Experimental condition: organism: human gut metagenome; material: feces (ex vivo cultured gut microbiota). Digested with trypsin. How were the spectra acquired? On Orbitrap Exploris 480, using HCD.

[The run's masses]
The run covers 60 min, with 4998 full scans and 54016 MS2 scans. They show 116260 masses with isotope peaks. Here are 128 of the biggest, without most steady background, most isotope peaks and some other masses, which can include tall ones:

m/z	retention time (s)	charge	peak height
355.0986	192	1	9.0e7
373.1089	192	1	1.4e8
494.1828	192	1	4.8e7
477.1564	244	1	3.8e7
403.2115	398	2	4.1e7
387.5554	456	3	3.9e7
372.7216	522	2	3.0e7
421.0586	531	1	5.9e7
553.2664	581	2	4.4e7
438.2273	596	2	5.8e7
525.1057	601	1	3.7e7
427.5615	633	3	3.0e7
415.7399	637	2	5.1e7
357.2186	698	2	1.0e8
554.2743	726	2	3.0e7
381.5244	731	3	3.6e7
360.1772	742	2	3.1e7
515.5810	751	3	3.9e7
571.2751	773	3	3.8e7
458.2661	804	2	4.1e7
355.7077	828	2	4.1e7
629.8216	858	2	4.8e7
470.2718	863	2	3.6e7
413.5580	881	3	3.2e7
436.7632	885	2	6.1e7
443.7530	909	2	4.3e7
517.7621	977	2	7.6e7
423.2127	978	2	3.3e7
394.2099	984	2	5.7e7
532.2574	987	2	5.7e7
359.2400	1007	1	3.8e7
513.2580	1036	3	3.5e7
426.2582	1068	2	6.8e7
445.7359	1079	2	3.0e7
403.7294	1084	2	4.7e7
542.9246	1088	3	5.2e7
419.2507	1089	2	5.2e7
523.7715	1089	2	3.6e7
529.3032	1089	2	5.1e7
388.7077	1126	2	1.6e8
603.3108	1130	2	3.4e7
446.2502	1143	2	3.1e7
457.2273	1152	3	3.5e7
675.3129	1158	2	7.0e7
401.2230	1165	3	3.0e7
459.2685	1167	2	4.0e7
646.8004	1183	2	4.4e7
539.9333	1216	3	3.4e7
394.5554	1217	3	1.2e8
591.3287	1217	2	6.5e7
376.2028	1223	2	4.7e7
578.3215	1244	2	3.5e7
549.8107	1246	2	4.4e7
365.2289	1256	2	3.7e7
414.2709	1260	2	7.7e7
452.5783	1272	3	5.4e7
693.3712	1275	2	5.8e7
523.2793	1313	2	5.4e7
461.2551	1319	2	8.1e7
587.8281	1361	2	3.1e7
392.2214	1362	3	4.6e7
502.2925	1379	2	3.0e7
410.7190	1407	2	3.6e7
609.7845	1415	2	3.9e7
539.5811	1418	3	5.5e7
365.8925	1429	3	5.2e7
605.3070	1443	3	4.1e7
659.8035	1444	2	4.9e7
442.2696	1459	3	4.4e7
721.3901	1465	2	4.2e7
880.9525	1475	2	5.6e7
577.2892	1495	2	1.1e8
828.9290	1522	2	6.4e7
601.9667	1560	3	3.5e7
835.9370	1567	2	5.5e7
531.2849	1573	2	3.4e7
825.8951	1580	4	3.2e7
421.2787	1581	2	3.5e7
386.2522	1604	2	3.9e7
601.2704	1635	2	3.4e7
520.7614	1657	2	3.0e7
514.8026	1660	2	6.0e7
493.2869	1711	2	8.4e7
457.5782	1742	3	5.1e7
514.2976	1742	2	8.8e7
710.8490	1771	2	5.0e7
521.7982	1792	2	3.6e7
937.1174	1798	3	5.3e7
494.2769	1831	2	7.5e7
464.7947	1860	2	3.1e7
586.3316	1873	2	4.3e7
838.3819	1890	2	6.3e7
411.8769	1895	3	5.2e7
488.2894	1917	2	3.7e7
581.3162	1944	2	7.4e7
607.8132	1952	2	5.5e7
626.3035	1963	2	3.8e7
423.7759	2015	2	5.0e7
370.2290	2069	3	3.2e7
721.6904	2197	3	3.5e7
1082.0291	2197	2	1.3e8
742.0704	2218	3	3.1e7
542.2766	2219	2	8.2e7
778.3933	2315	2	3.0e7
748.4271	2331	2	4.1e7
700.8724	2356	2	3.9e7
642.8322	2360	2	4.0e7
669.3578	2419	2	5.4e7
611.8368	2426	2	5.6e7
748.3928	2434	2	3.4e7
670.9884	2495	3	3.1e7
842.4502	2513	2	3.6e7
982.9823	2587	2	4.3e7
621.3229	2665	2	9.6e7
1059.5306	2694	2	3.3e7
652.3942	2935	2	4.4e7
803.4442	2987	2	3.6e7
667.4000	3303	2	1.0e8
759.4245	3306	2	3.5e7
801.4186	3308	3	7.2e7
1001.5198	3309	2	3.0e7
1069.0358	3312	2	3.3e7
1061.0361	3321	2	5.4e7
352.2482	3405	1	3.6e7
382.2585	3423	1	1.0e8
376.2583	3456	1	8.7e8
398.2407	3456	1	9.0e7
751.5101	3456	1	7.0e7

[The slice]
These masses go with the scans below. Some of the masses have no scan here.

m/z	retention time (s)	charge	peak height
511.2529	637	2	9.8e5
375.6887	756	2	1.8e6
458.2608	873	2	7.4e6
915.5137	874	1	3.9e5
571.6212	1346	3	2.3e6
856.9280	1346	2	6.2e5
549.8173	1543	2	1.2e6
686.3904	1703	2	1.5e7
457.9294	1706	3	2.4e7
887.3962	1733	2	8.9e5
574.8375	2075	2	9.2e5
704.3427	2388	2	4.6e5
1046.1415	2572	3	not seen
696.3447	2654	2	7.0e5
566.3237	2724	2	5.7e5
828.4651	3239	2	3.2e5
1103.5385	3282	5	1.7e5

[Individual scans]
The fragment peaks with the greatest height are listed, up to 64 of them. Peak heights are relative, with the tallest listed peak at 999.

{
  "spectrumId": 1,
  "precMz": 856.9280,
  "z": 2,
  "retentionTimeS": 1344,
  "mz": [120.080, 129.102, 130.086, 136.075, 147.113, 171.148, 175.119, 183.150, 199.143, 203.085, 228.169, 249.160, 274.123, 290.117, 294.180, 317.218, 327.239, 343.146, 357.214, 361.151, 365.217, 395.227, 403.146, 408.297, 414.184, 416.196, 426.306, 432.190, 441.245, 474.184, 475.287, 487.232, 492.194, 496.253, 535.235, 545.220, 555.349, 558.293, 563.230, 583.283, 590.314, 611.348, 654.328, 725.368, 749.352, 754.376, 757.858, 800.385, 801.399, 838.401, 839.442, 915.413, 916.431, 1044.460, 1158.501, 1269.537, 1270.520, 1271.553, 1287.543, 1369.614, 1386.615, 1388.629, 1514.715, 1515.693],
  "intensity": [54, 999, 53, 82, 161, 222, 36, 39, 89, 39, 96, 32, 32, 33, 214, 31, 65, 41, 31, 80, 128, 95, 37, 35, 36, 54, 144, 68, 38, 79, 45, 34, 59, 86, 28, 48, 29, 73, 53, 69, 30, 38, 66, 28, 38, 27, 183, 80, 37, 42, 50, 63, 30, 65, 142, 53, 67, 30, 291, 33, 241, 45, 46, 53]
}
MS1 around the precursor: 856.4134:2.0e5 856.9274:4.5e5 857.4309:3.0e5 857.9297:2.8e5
Top candidate: VVKVENEDNQYTFK (0.99)
Interpreted peaks: 147.113 y1, 294.180 y2, 395.227 y3, 558.293 y4, 800.385 y6, 915.413 y7, 1044.460 y8, 1158.501 y9, 1287.543 y10, 1386.615 y11, 1514.715 y12, 757.858 y12++, 199.143 b2, 327.239 b3, 426.306 b4, 555.349 b5, 129.102 y1-H2O, 130.086 y1-NH3, 1269.537 y10-H2O, 1270.520 y10-NH3, 408.297 b4-H2O, 171.148 a2, 228.169 int VK, 357.214 int KVE, 120.080 imm. F, 136.075 imm. Y

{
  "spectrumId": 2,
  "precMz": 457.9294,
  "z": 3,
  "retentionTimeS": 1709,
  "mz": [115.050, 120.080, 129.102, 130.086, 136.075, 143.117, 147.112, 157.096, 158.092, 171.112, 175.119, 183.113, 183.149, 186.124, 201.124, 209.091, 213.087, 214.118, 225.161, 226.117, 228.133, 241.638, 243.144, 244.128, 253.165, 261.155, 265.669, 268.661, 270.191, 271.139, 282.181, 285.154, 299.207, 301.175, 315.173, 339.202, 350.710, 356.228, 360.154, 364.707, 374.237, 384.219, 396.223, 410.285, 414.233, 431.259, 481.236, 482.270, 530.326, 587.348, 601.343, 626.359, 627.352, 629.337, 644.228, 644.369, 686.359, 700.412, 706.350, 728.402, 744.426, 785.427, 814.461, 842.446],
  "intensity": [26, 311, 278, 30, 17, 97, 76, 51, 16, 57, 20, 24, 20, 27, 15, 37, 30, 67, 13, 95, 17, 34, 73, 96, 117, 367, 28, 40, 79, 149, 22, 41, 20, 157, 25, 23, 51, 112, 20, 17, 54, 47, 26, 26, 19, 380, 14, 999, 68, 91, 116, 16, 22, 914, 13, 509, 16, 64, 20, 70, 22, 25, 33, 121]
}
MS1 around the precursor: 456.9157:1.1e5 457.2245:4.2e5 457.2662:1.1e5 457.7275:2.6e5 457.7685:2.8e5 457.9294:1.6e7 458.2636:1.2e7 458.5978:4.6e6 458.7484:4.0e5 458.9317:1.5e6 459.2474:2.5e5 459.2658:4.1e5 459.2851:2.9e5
Top candidate: IRPDFVGGVGINK (0.99)
Interpreted peaks: 147.112 y1, 261.155 y2, 374.237 y3, 431.259 y4, 530.326 y5, 265.669 y5++, 587.348 y6, 644.369 y7, 270.191 b2, 482.270 b4, 241.638 b4++, 629.337 b5, 315.173 b5++, 728.402 b6, 364.707 b6++, 785.427 b7, 842.446 b8, 129.102 y1-H2O, 130.086 y1-NH3, 243.144 y2-H2O, 244.128 y2-NH3, 356.228 y3-H2O, 414.233 y4-NH3, 253.165 b2-NH3, 175.119 b3-H2O++, 601.343 a5, 700.412 a6, 115.050 int GG, 143.117 int GI-CO, 157.096 int VG, 171.112 int GI, 213.087 int PD, 214.118 int VGG, 228.133 int IN, 271.139 int GGVG, 285.154 int GIN, 360.154 int PDF, 384.219 int VGIN, 120.080 imm. F

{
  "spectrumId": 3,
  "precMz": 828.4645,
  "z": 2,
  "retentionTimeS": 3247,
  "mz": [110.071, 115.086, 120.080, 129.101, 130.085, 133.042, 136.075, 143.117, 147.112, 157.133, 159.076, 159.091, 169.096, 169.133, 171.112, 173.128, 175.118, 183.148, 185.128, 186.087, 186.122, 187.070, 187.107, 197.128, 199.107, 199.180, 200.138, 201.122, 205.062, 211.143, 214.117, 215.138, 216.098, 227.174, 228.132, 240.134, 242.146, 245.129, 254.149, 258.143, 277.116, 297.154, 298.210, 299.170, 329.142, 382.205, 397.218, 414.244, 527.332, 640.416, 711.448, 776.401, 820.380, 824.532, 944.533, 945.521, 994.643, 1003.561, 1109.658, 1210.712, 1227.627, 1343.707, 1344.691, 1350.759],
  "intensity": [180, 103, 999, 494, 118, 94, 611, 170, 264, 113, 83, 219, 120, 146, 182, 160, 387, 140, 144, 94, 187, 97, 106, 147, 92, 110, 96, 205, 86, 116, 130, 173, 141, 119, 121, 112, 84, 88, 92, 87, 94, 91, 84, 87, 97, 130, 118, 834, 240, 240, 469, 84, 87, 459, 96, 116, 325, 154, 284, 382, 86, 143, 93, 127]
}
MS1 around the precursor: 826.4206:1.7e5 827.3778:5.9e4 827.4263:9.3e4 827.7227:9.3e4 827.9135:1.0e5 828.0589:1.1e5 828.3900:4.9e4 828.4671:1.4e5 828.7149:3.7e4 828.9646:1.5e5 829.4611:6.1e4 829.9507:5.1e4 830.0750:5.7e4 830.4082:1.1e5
Top candidate: AGLGM(+15.99)TDGLLALLPAAR (0.99)
Interpreted peaks: 175.118 y1, 414.244 y4, 527.332 y5, 640.416 y6, 711.448 y7, 824.532 y8, 994.643 y10, 1109.658 y11, 1210.712 y12, 242.146 b3, 299.170 b4, 397.218 y4-NH3, 382.205 b5-CH4SO, 228.132 int GLG, 240.134 int PAA, 298.210 int LLA

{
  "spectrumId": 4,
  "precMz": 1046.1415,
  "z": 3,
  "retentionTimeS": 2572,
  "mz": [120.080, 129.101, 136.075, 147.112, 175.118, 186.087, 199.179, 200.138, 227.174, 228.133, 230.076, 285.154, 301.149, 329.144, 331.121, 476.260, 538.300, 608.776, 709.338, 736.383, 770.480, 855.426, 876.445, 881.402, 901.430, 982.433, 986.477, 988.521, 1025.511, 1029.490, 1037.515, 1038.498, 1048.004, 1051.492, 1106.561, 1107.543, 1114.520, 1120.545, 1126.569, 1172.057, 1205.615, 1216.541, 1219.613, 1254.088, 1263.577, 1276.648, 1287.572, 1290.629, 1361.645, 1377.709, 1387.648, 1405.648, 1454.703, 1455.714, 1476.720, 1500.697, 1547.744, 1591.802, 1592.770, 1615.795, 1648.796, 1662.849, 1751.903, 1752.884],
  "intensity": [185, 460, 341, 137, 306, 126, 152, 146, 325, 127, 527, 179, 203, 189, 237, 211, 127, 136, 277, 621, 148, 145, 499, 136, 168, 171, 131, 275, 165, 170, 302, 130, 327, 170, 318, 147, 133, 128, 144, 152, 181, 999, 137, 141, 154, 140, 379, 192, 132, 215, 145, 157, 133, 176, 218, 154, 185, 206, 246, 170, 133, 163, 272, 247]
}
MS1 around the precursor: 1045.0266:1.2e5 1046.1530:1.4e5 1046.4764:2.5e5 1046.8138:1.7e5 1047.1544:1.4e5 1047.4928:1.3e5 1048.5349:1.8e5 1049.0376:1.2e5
Top candidate: DGGVSSGAYGNAEGIMGLNVAPHTGDFGAC(+57.02)VR (0.90)
Interpreted peaks: 175.118 y1, 709.338 y6, 881.402 y8, 982.433 y9, 1216.541 y11, 608.776 y11++, 1287.572 y12, 1500.697 y14, 901.430 y17++, 986.477 y19++, 1172.057 y23++, 230.076 b3, 329.144 b4, 301.149 a4, 285.154 int GLN, 120.080 imm. F, 136.075 imm. Y

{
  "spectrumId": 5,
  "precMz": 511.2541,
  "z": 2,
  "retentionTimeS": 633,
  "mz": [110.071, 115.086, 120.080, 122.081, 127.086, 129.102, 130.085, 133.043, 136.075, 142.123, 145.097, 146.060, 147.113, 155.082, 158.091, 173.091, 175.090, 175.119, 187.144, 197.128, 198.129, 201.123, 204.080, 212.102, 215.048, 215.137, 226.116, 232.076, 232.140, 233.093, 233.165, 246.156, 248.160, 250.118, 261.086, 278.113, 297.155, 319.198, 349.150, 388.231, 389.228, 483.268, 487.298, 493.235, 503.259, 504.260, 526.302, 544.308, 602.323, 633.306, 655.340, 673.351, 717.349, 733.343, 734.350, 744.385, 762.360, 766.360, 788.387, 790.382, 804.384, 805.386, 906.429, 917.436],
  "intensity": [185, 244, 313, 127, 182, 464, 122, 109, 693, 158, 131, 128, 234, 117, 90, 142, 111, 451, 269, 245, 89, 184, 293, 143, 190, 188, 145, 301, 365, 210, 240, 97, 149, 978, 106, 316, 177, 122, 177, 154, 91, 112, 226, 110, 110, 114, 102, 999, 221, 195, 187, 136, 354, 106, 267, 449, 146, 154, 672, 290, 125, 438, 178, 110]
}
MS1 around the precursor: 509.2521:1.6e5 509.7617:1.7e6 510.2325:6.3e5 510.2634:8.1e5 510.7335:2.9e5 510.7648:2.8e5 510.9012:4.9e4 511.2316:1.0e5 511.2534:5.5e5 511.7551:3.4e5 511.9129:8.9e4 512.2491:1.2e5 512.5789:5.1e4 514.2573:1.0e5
Top candidate: NYAEPGAATK (0.99)
Interpreted peaks: 147.113 y1, 248.160 y2, 319.198 y3, 544.308 y6, 673.351 y7, 744.385 y8, 278.113 b2, 349.150 b3, 129.102 y1-H2O, 130.085 y1-NH3, 526.302 y6-H2O, 655.340 y7-H2O, 261.086 b2-NH3, 250.118 a2, 226.116 int PGA, 297.155 int PGAA, 136.075 imm. Y

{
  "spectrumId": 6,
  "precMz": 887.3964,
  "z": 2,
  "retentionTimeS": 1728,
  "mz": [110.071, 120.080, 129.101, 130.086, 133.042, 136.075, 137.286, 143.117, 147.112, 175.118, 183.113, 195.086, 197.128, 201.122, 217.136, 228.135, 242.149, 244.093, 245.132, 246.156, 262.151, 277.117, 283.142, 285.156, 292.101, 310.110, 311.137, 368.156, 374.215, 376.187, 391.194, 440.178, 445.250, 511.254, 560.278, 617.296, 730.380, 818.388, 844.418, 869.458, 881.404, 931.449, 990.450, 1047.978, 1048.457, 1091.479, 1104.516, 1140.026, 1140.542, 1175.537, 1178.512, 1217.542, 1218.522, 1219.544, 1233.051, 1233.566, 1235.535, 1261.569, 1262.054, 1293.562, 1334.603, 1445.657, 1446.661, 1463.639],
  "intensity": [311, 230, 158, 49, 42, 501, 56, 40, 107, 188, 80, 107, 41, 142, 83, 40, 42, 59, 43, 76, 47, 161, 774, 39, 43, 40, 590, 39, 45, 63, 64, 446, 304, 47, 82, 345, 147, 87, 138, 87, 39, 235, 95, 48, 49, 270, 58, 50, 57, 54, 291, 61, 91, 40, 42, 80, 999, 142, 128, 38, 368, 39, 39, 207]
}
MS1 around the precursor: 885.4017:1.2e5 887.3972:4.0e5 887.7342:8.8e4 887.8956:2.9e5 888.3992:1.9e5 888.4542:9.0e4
Top candidate: YFEVGSC(+57.02)SNLGDAQAR (0.99)
Interpreted peaks: 175.118 y1, 246.156 y2, 374.215 y3, 445.250 y4, 560.278 y5, 617.296 y6, 730.380 y7, 844.418 y8, 931.449 y9, 1091.479 y10, 1178.512 y11, 1235.535 y12, 1334.603 y13, 1463.639 y14, 311.137 b2, 440.178 b3, 1217.542 y12-H2O, 1218.522 y12-NH3, 283.142 a2, 228.135 int NL, 244.093 int GDA, 277.117 int FE, 285.156 int NLG, 376.187 int FEV, 120.080 imm. F, 133.042 imm. C(cam), 136.075 imm. Y

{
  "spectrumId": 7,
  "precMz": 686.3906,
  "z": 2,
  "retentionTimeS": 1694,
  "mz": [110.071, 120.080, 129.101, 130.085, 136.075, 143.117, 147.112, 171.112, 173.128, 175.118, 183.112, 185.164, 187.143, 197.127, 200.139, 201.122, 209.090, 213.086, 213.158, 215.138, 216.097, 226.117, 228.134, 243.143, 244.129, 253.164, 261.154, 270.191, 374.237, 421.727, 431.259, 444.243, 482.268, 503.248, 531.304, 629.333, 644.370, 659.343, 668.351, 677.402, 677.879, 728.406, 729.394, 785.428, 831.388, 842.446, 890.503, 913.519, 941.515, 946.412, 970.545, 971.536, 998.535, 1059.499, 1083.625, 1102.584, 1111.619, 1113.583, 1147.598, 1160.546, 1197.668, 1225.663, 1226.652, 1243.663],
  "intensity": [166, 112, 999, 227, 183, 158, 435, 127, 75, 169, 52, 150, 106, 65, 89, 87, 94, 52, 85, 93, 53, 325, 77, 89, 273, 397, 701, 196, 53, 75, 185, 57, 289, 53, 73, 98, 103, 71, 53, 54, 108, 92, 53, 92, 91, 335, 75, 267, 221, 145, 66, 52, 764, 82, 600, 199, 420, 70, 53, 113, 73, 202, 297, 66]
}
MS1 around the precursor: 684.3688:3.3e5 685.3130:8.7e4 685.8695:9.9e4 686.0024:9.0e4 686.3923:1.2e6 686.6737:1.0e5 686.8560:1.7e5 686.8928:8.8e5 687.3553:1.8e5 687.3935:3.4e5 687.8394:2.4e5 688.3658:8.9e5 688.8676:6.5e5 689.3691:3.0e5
Same neutral mass as scan 2, in a different charge state and at about the same time. Shared peaks include that scan's b6, b7, b8, y1, y2, y3, y4 and y7.
Top candidate: IRPDFVGGVGINK (0.99)
Interpreted peaks: 147.112 y1, 261.154 y2, 374.237 y3, 431.259 y4, 644.370 y7, 890.503 y9, 1102.584 y11, 270.191 b2, 482.268 b4, 629.333 b5, 728.406 b6, 785.428 b7, 842.446 b8, 421.727 b8++, 941.515 b9, 998.535 b10, 1111.619 b11, 1225.663 b12, 129.101 y1-H2O, 130.085 y1-NH3, 243.143 y2-H2O, 244.129 y2-NH3, 253.164 b2-NH3, 913.519 a9, 970.545 a10, 1083.625 a11, 1197.668 a12, 677.879 precursor-NH3++, 143.117 int GI-CO, 171.112 int GI, 200.139 int IN-CO, 213.086 int PD, 228.134 int IN, 120.080 imm. F

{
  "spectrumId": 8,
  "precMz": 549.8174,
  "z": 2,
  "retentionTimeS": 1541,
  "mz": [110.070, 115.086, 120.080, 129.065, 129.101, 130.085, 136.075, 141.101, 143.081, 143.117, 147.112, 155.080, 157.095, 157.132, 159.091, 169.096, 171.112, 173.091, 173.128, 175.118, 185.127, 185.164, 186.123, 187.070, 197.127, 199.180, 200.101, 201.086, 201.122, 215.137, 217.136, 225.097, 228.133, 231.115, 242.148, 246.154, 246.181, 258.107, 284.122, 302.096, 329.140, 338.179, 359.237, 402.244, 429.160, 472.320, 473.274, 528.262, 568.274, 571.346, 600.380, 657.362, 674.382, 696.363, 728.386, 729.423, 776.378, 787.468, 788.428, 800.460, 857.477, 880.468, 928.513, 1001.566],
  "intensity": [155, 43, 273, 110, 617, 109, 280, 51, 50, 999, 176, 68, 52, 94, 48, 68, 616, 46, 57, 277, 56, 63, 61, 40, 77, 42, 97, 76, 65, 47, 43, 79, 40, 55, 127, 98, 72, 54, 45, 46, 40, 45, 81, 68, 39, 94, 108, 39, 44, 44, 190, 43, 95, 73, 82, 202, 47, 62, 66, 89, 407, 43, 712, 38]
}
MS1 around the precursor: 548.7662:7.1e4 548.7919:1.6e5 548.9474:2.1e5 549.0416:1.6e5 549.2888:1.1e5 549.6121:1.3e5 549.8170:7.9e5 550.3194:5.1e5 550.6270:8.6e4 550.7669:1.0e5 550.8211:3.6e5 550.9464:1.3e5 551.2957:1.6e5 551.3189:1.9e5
Top candidate: AVAGAEQILAR (0.99)
Interpreted peaks: 175.118 y1, 246.154 y2, 359.237 y3, 472.320 y4, 600.380 y5, 729.423 y6, 800.460 y7, 857.477 y8, 928.513 y9, 171.112 b2, 242.148 b3, 143.117 a2, 129.065 int AG, 157.132 int LA-CO, 173.091 int AE-CO, 185.127 int LA, 200.101 int AGA, 201.086 int AE, 228.133 int VAG, 258.107 int EQ, 329.140 int AEQ

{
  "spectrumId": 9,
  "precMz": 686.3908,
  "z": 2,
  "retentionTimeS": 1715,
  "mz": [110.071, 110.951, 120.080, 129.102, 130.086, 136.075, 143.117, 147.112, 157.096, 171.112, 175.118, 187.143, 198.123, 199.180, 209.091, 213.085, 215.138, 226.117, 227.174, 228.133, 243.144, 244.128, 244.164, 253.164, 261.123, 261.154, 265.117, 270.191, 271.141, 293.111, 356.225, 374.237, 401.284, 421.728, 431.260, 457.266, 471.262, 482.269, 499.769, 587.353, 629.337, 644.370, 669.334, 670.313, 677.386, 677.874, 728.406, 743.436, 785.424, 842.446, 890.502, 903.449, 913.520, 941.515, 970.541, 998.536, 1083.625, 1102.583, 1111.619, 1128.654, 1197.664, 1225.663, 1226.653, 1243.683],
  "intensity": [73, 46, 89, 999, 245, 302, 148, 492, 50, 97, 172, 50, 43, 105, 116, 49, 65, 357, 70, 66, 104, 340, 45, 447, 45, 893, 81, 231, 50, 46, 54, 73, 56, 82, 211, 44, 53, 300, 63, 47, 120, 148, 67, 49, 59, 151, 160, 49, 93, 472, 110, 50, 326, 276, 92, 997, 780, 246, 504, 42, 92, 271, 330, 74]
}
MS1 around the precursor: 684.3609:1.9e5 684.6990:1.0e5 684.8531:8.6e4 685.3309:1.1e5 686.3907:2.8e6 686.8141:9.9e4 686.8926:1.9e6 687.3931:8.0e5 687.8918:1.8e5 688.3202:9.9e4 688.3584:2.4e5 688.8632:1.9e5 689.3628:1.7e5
Same precursor as scan 7 and at about the same time. The peaks in common include that scan's b12, y1, y2, y3, y4, y7, y9 and y11.
Top candidate: IRPDFVGGVGINK (0.99)
Interpreted peaks: 147.112 y1, 261.154 y2, 374.237 y3, 431.260 y4, 587.353 y6, 644.370 y7, 743.436 y8, 890.502 y9, 1102.583 y11, 270.191 b2, 482.269 b4, 629.337 b5, 728.406 b6, 785.424 b7, 842.446 b8, 421.728 b8++, 941.515 b9, 471.262 b9++, 998.536 b10, 499.769 b10++, 1111.619 b11, 1225.663 b12, 129.102 y1-H2O, 130.086 y1-NH3, 243.144 y2-H2O, 244.128 y2-NH3, 356.225 y3-H2O, 253.164 b2-NH3, 913.520 a9, 970.541 a10, 1083.625 a11, 1197.664 a12, 677.386 precursor-H2O++, 677.874 precursor-NH3++, 143.117 int GI-CO, 157.096 int VG, 171.112 int GI, 213.085 int PD, 228.133 int IN, 271.141 int GGVG, 120.080 imm. F

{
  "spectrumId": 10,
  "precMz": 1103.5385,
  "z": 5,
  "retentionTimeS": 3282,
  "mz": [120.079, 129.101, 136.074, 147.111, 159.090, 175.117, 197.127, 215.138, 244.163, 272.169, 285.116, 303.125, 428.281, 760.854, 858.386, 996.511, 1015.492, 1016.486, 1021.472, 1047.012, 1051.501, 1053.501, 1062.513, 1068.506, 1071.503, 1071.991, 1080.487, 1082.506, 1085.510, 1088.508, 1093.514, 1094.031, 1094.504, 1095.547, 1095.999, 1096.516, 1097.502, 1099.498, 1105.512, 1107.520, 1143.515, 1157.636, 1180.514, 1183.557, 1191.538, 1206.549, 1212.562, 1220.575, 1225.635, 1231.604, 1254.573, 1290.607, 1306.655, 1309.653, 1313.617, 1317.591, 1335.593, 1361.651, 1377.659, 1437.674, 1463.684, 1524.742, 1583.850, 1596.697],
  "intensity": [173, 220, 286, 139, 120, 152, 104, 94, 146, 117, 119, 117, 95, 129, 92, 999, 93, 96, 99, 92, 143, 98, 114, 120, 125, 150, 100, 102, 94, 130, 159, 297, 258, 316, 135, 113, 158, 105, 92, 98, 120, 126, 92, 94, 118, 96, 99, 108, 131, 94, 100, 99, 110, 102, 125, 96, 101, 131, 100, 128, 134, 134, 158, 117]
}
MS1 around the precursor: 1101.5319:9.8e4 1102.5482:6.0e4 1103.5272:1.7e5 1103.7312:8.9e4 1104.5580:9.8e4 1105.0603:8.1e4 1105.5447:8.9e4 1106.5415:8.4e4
Top candidate: not identified

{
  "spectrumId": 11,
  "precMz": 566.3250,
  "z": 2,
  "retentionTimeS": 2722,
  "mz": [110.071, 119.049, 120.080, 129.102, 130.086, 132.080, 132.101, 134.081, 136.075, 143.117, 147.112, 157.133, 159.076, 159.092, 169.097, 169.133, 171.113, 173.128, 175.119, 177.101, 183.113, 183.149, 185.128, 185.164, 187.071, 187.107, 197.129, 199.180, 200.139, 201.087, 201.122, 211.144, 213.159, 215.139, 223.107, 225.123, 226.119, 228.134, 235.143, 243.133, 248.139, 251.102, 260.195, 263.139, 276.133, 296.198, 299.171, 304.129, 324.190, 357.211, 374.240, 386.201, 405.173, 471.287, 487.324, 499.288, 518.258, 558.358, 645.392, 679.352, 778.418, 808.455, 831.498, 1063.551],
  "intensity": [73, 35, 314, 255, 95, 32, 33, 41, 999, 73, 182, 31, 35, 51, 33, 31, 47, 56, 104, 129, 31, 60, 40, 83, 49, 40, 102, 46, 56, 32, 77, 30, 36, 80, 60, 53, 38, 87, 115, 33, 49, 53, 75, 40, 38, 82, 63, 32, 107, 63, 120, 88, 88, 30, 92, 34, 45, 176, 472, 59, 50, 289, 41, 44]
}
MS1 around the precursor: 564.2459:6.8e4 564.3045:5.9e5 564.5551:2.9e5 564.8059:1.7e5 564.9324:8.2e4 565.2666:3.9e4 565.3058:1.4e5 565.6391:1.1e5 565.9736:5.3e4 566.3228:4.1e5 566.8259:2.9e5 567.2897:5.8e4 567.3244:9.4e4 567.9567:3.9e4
Top candidate: (-17.03)-QLVYSALNIK (0.99)
Interpreted peaks: 147.112 y1, 260.195 y2, 374.240 y3, 487.324 y4, 558.358 y5, 645.392 y6, 808.455 y7, 225.123 b2, 324.190 b3, 129.102 y1-H2O, 130.086 y1-NH3, 357.211 y3-NH3, 197.129 a2, 296.198 a3, 157.133 int AL-CO, 159.076 int SA, 185.128 int AL, 185.164 int LV-CO, 200.139 int LN-CO, 213.159 int LV, 223.107 int YS-CO, 228.134 int LN, 235.143 int VY-CO, 251.102 int YS, 263.139 int VY, 299.171 int ALN, 386.201 int SALN, 136.075 imm. Y

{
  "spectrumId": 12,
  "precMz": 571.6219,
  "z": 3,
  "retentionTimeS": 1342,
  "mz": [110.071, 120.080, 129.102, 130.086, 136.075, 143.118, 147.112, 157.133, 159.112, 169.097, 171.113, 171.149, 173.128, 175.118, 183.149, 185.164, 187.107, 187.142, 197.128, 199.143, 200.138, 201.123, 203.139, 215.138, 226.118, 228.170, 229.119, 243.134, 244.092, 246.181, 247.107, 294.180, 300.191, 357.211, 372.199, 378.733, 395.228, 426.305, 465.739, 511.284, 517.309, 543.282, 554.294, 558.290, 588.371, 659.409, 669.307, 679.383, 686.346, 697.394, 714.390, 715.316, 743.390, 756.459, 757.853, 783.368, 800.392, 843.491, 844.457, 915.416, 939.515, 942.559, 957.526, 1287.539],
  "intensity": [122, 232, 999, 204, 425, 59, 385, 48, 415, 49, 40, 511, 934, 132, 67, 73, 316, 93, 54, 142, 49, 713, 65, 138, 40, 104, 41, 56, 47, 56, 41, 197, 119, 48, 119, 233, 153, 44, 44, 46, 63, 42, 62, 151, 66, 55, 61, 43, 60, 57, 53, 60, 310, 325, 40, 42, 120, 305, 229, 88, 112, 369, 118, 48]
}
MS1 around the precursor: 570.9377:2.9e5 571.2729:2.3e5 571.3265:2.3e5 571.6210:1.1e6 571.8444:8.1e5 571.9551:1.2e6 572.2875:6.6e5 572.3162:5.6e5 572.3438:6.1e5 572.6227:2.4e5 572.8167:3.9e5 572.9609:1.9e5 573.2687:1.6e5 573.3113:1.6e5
Same neutral mass as scan 1, in a different charge state and at about the same time. The peaks in common include that scan's y1, y2, y3, y4, y6, y7, y10 and y12++.
Top candidate: VVKVENEDNQYTFK (0.99)
Interpreted peaks: 147.112 y1, 294.180 y2, 395.228 y3, 558.290 y4, 686.346 y5, 800.392 y6, 915.416 y7, 1287.539 y10, 757.853 y12++, 199.143 b2, 426.305 b4, 129.102 y1-H2O, 130.086 y1-NH3, 783.368 y6-NH3, 171.149 a2, 357.211 int KVE, 120.080 imm. F, 136.075 imm. Y
Probably mixed in: TVVSPAAGTIVK/2 at m/z 571.84, with 201.123 b2, 246.181 y2, 300.191 b3, 588.371 y6, 659.409 y7, 756.459 y8, 843.491 y9, 942.559 y10

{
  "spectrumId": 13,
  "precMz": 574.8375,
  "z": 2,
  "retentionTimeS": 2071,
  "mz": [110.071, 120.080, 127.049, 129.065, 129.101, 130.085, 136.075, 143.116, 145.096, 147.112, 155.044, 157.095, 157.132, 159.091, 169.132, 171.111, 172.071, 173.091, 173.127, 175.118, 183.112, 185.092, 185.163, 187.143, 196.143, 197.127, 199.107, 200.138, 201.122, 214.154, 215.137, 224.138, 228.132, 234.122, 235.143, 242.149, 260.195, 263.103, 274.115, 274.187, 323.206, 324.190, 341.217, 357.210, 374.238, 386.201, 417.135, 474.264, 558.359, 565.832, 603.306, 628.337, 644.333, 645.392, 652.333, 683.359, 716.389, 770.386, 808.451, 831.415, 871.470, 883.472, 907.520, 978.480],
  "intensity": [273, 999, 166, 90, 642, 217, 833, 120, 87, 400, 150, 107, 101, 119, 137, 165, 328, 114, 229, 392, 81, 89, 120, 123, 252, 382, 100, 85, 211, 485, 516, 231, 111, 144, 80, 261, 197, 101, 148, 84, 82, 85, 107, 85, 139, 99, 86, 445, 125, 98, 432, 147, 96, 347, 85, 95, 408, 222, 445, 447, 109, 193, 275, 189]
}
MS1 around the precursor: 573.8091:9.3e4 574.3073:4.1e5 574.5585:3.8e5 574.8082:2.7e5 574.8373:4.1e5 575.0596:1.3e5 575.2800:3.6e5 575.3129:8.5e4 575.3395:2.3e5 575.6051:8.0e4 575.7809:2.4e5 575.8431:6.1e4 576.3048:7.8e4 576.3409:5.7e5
Compared with scan 11, this peptide measures about 17.02 Da heavier. Recurring here: scan 11's y1, y2, y3, y5, y6 and y7. Shifted by that mass: scan 11's b2 to 242.149, b3 to 341.217.
Top candidate: QLVYSALNIK (0.99)
Interpreted peaks: 147.112 y1, 260.195 y2, 374.238 y3, 558.359 y5, 645.392 y6, 808.451 y7, 907.520 y8, 242.149 b2, 341.217 b3, 129.101 y1-H2O, 130.085 y1-NH3, 357.210 y3-NH3, 224.138 b2-H2O, 323.206 b3-H2O, 324.190 b3-NH3, 644.333 b6-H2O, 871.470 b8-H2O, 214.154 a2, 565.832 precursor-H2O++, 386.201 int SALN, 136.075 imm. Y
Probably mixed in: GNFDLEGLER/2 at m/z 575.28, with 172.071 b2, 175.118 y1, 474.264 y4, 603.306 y5, 716.389 y6, 831.415 y7, 978.480 y8

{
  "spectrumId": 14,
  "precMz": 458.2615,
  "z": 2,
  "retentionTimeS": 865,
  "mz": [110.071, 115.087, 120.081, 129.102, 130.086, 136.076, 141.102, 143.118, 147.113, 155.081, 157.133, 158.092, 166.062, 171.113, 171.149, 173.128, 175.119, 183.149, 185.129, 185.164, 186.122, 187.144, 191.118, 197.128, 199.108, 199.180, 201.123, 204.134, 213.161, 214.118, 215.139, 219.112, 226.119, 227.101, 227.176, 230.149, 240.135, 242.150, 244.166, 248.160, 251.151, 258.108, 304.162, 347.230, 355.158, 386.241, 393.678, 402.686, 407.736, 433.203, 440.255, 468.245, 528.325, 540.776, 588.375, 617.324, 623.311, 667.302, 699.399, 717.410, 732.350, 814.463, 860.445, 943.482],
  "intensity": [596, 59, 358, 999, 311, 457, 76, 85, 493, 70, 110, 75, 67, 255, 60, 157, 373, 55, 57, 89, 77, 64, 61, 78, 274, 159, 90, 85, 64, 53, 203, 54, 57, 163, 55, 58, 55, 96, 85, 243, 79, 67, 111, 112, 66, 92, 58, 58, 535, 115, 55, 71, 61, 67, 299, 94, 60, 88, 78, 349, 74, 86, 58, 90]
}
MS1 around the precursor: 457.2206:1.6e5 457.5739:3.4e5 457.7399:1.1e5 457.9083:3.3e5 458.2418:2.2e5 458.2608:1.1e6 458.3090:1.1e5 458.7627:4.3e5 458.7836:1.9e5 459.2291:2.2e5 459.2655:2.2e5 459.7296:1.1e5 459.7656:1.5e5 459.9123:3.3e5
Top candidate: TPEGALVTK (0.99)
Interpreted peaks: 147.113 y1, 248.160 y2, 347.230 y3, 588.375 y6, 717.410 y7, 814.463 y8, 407.736 y8++, 199.108 b2, 129.102 y1-H2O, 130.086 y1-NH3, 230.149 y2-H2O, 699.399 y7-H2O, 171.113 a2, 242.150 int GAL, 258.108 int EGA, 355.158 int PEGA, 468.245 int PEGAL
Probably mixed in: LLHM(+15.99)KDALEER/3 at m/z 457.57, with 175.119 y1, 227.176 b2, 304.162 y2, 433.203 y3, 617.324 y5, 732.350 y6, 860.445 y7

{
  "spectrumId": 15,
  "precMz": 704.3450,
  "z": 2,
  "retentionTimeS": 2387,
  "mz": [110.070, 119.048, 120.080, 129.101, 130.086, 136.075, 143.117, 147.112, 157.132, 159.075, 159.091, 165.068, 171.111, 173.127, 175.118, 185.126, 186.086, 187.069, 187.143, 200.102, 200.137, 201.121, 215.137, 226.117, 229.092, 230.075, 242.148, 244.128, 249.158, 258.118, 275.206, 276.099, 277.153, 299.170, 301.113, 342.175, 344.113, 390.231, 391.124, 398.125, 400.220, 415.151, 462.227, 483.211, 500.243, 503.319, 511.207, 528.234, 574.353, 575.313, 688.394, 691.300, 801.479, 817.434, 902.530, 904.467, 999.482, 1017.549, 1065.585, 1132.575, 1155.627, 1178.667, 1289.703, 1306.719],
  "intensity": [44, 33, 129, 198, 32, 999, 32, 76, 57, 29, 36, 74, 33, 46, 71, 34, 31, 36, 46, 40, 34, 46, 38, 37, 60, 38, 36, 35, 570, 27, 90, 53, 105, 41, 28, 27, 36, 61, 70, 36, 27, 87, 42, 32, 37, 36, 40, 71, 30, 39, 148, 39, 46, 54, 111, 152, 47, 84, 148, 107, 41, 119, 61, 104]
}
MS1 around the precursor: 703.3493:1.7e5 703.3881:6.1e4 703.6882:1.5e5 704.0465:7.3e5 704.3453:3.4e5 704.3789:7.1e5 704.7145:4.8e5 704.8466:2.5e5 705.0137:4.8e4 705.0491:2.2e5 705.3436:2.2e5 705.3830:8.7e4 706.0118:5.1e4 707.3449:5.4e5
Top candidate: M(+15.99)QDLSELIESAR (0.99)
Interpreted peaks: 175.118 y1, 462.227 y4, 575.313 y5, 688.394 y6, 817.434 y7, 904.467 y8, 1017.549 y9, 1132.575 y10, 276.099 b2, 391.124 b3, 400.220 y7-H2O++

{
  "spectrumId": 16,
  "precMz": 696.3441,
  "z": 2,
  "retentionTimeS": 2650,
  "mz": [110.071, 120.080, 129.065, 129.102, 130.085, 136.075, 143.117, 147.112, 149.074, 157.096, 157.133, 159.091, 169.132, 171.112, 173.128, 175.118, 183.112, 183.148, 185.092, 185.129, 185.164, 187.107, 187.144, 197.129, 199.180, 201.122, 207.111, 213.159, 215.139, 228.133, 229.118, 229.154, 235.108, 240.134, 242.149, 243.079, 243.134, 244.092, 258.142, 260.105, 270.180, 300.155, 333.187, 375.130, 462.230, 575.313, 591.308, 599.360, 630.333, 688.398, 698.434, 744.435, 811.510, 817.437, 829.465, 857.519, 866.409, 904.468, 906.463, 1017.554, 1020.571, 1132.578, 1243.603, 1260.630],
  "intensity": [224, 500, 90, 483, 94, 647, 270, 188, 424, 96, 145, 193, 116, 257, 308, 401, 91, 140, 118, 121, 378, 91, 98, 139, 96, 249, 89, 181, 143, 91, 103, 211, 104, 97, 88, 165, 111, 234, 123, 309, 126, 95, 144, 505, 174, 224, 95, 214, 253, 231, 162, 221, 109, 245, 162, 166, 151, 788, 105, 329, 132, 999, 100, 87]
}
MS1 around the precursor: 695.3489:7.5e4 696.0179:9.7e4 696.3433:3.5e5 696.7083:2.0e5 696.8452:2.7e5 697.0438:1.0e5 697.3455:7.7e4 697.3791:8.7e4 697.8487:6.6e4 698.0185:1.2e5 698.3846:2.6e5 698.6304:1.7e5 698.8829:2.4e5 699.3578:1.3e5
Relative to scan 15, this peptide measures about 16.00 Da lighter. Shared peaks include that scan's y1, y4, y5, y6, y7, y8, y9 and y10. Shifted by that mass: scan 15's b2 to 260.105, b3 to 375.130.
Top candidate: MQDLSELIESAR (0.99)
Interpreted peaks: 175.118 y1, 333.187 y3, 462.230 y4, 575.313 y5, 688.398 y6, 817.437 y7, 904.468 y8, 1017.554 y9, 1132.578 y10, 1260.630 y11, 260.105 b2, 375.130 b3, 1243.603 y11-NH3, 243.079 b2-NH3

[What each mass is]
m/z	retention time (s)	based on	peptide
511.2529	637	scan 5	NYAEPGAATK
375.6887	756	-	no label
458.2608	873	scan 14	TPEGALVTK
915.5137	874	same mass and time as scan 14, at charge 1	TPEGALVTK
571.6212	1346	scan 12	VVKVENEDNQYTFK
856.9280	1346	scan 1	VVKVENEDNQYTFK
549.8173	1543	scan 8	AVAGAEQILAR
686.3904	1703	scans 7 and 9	IRPDFVGGVGINK
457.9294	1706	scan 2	IRPDFVGGVGINK
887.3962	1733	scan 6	YFEVGSC(+57.02)SNLGDAQAR
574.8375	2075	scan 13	QLVYSALNIK
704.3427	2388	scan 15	M(+15.99)QDLSELIESAR
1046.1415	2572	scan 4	DGGVSSGAYGNAEGIMGLNVAPHTGDFGAC(+57.02)VR
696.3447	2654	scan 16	MQDLSELIESAR
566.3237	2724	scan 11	(-17.03)-QLVYSALNIK
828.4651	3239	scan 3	AGLGM(+15.99)TDGLLALLPAAR
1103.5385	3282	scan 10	no label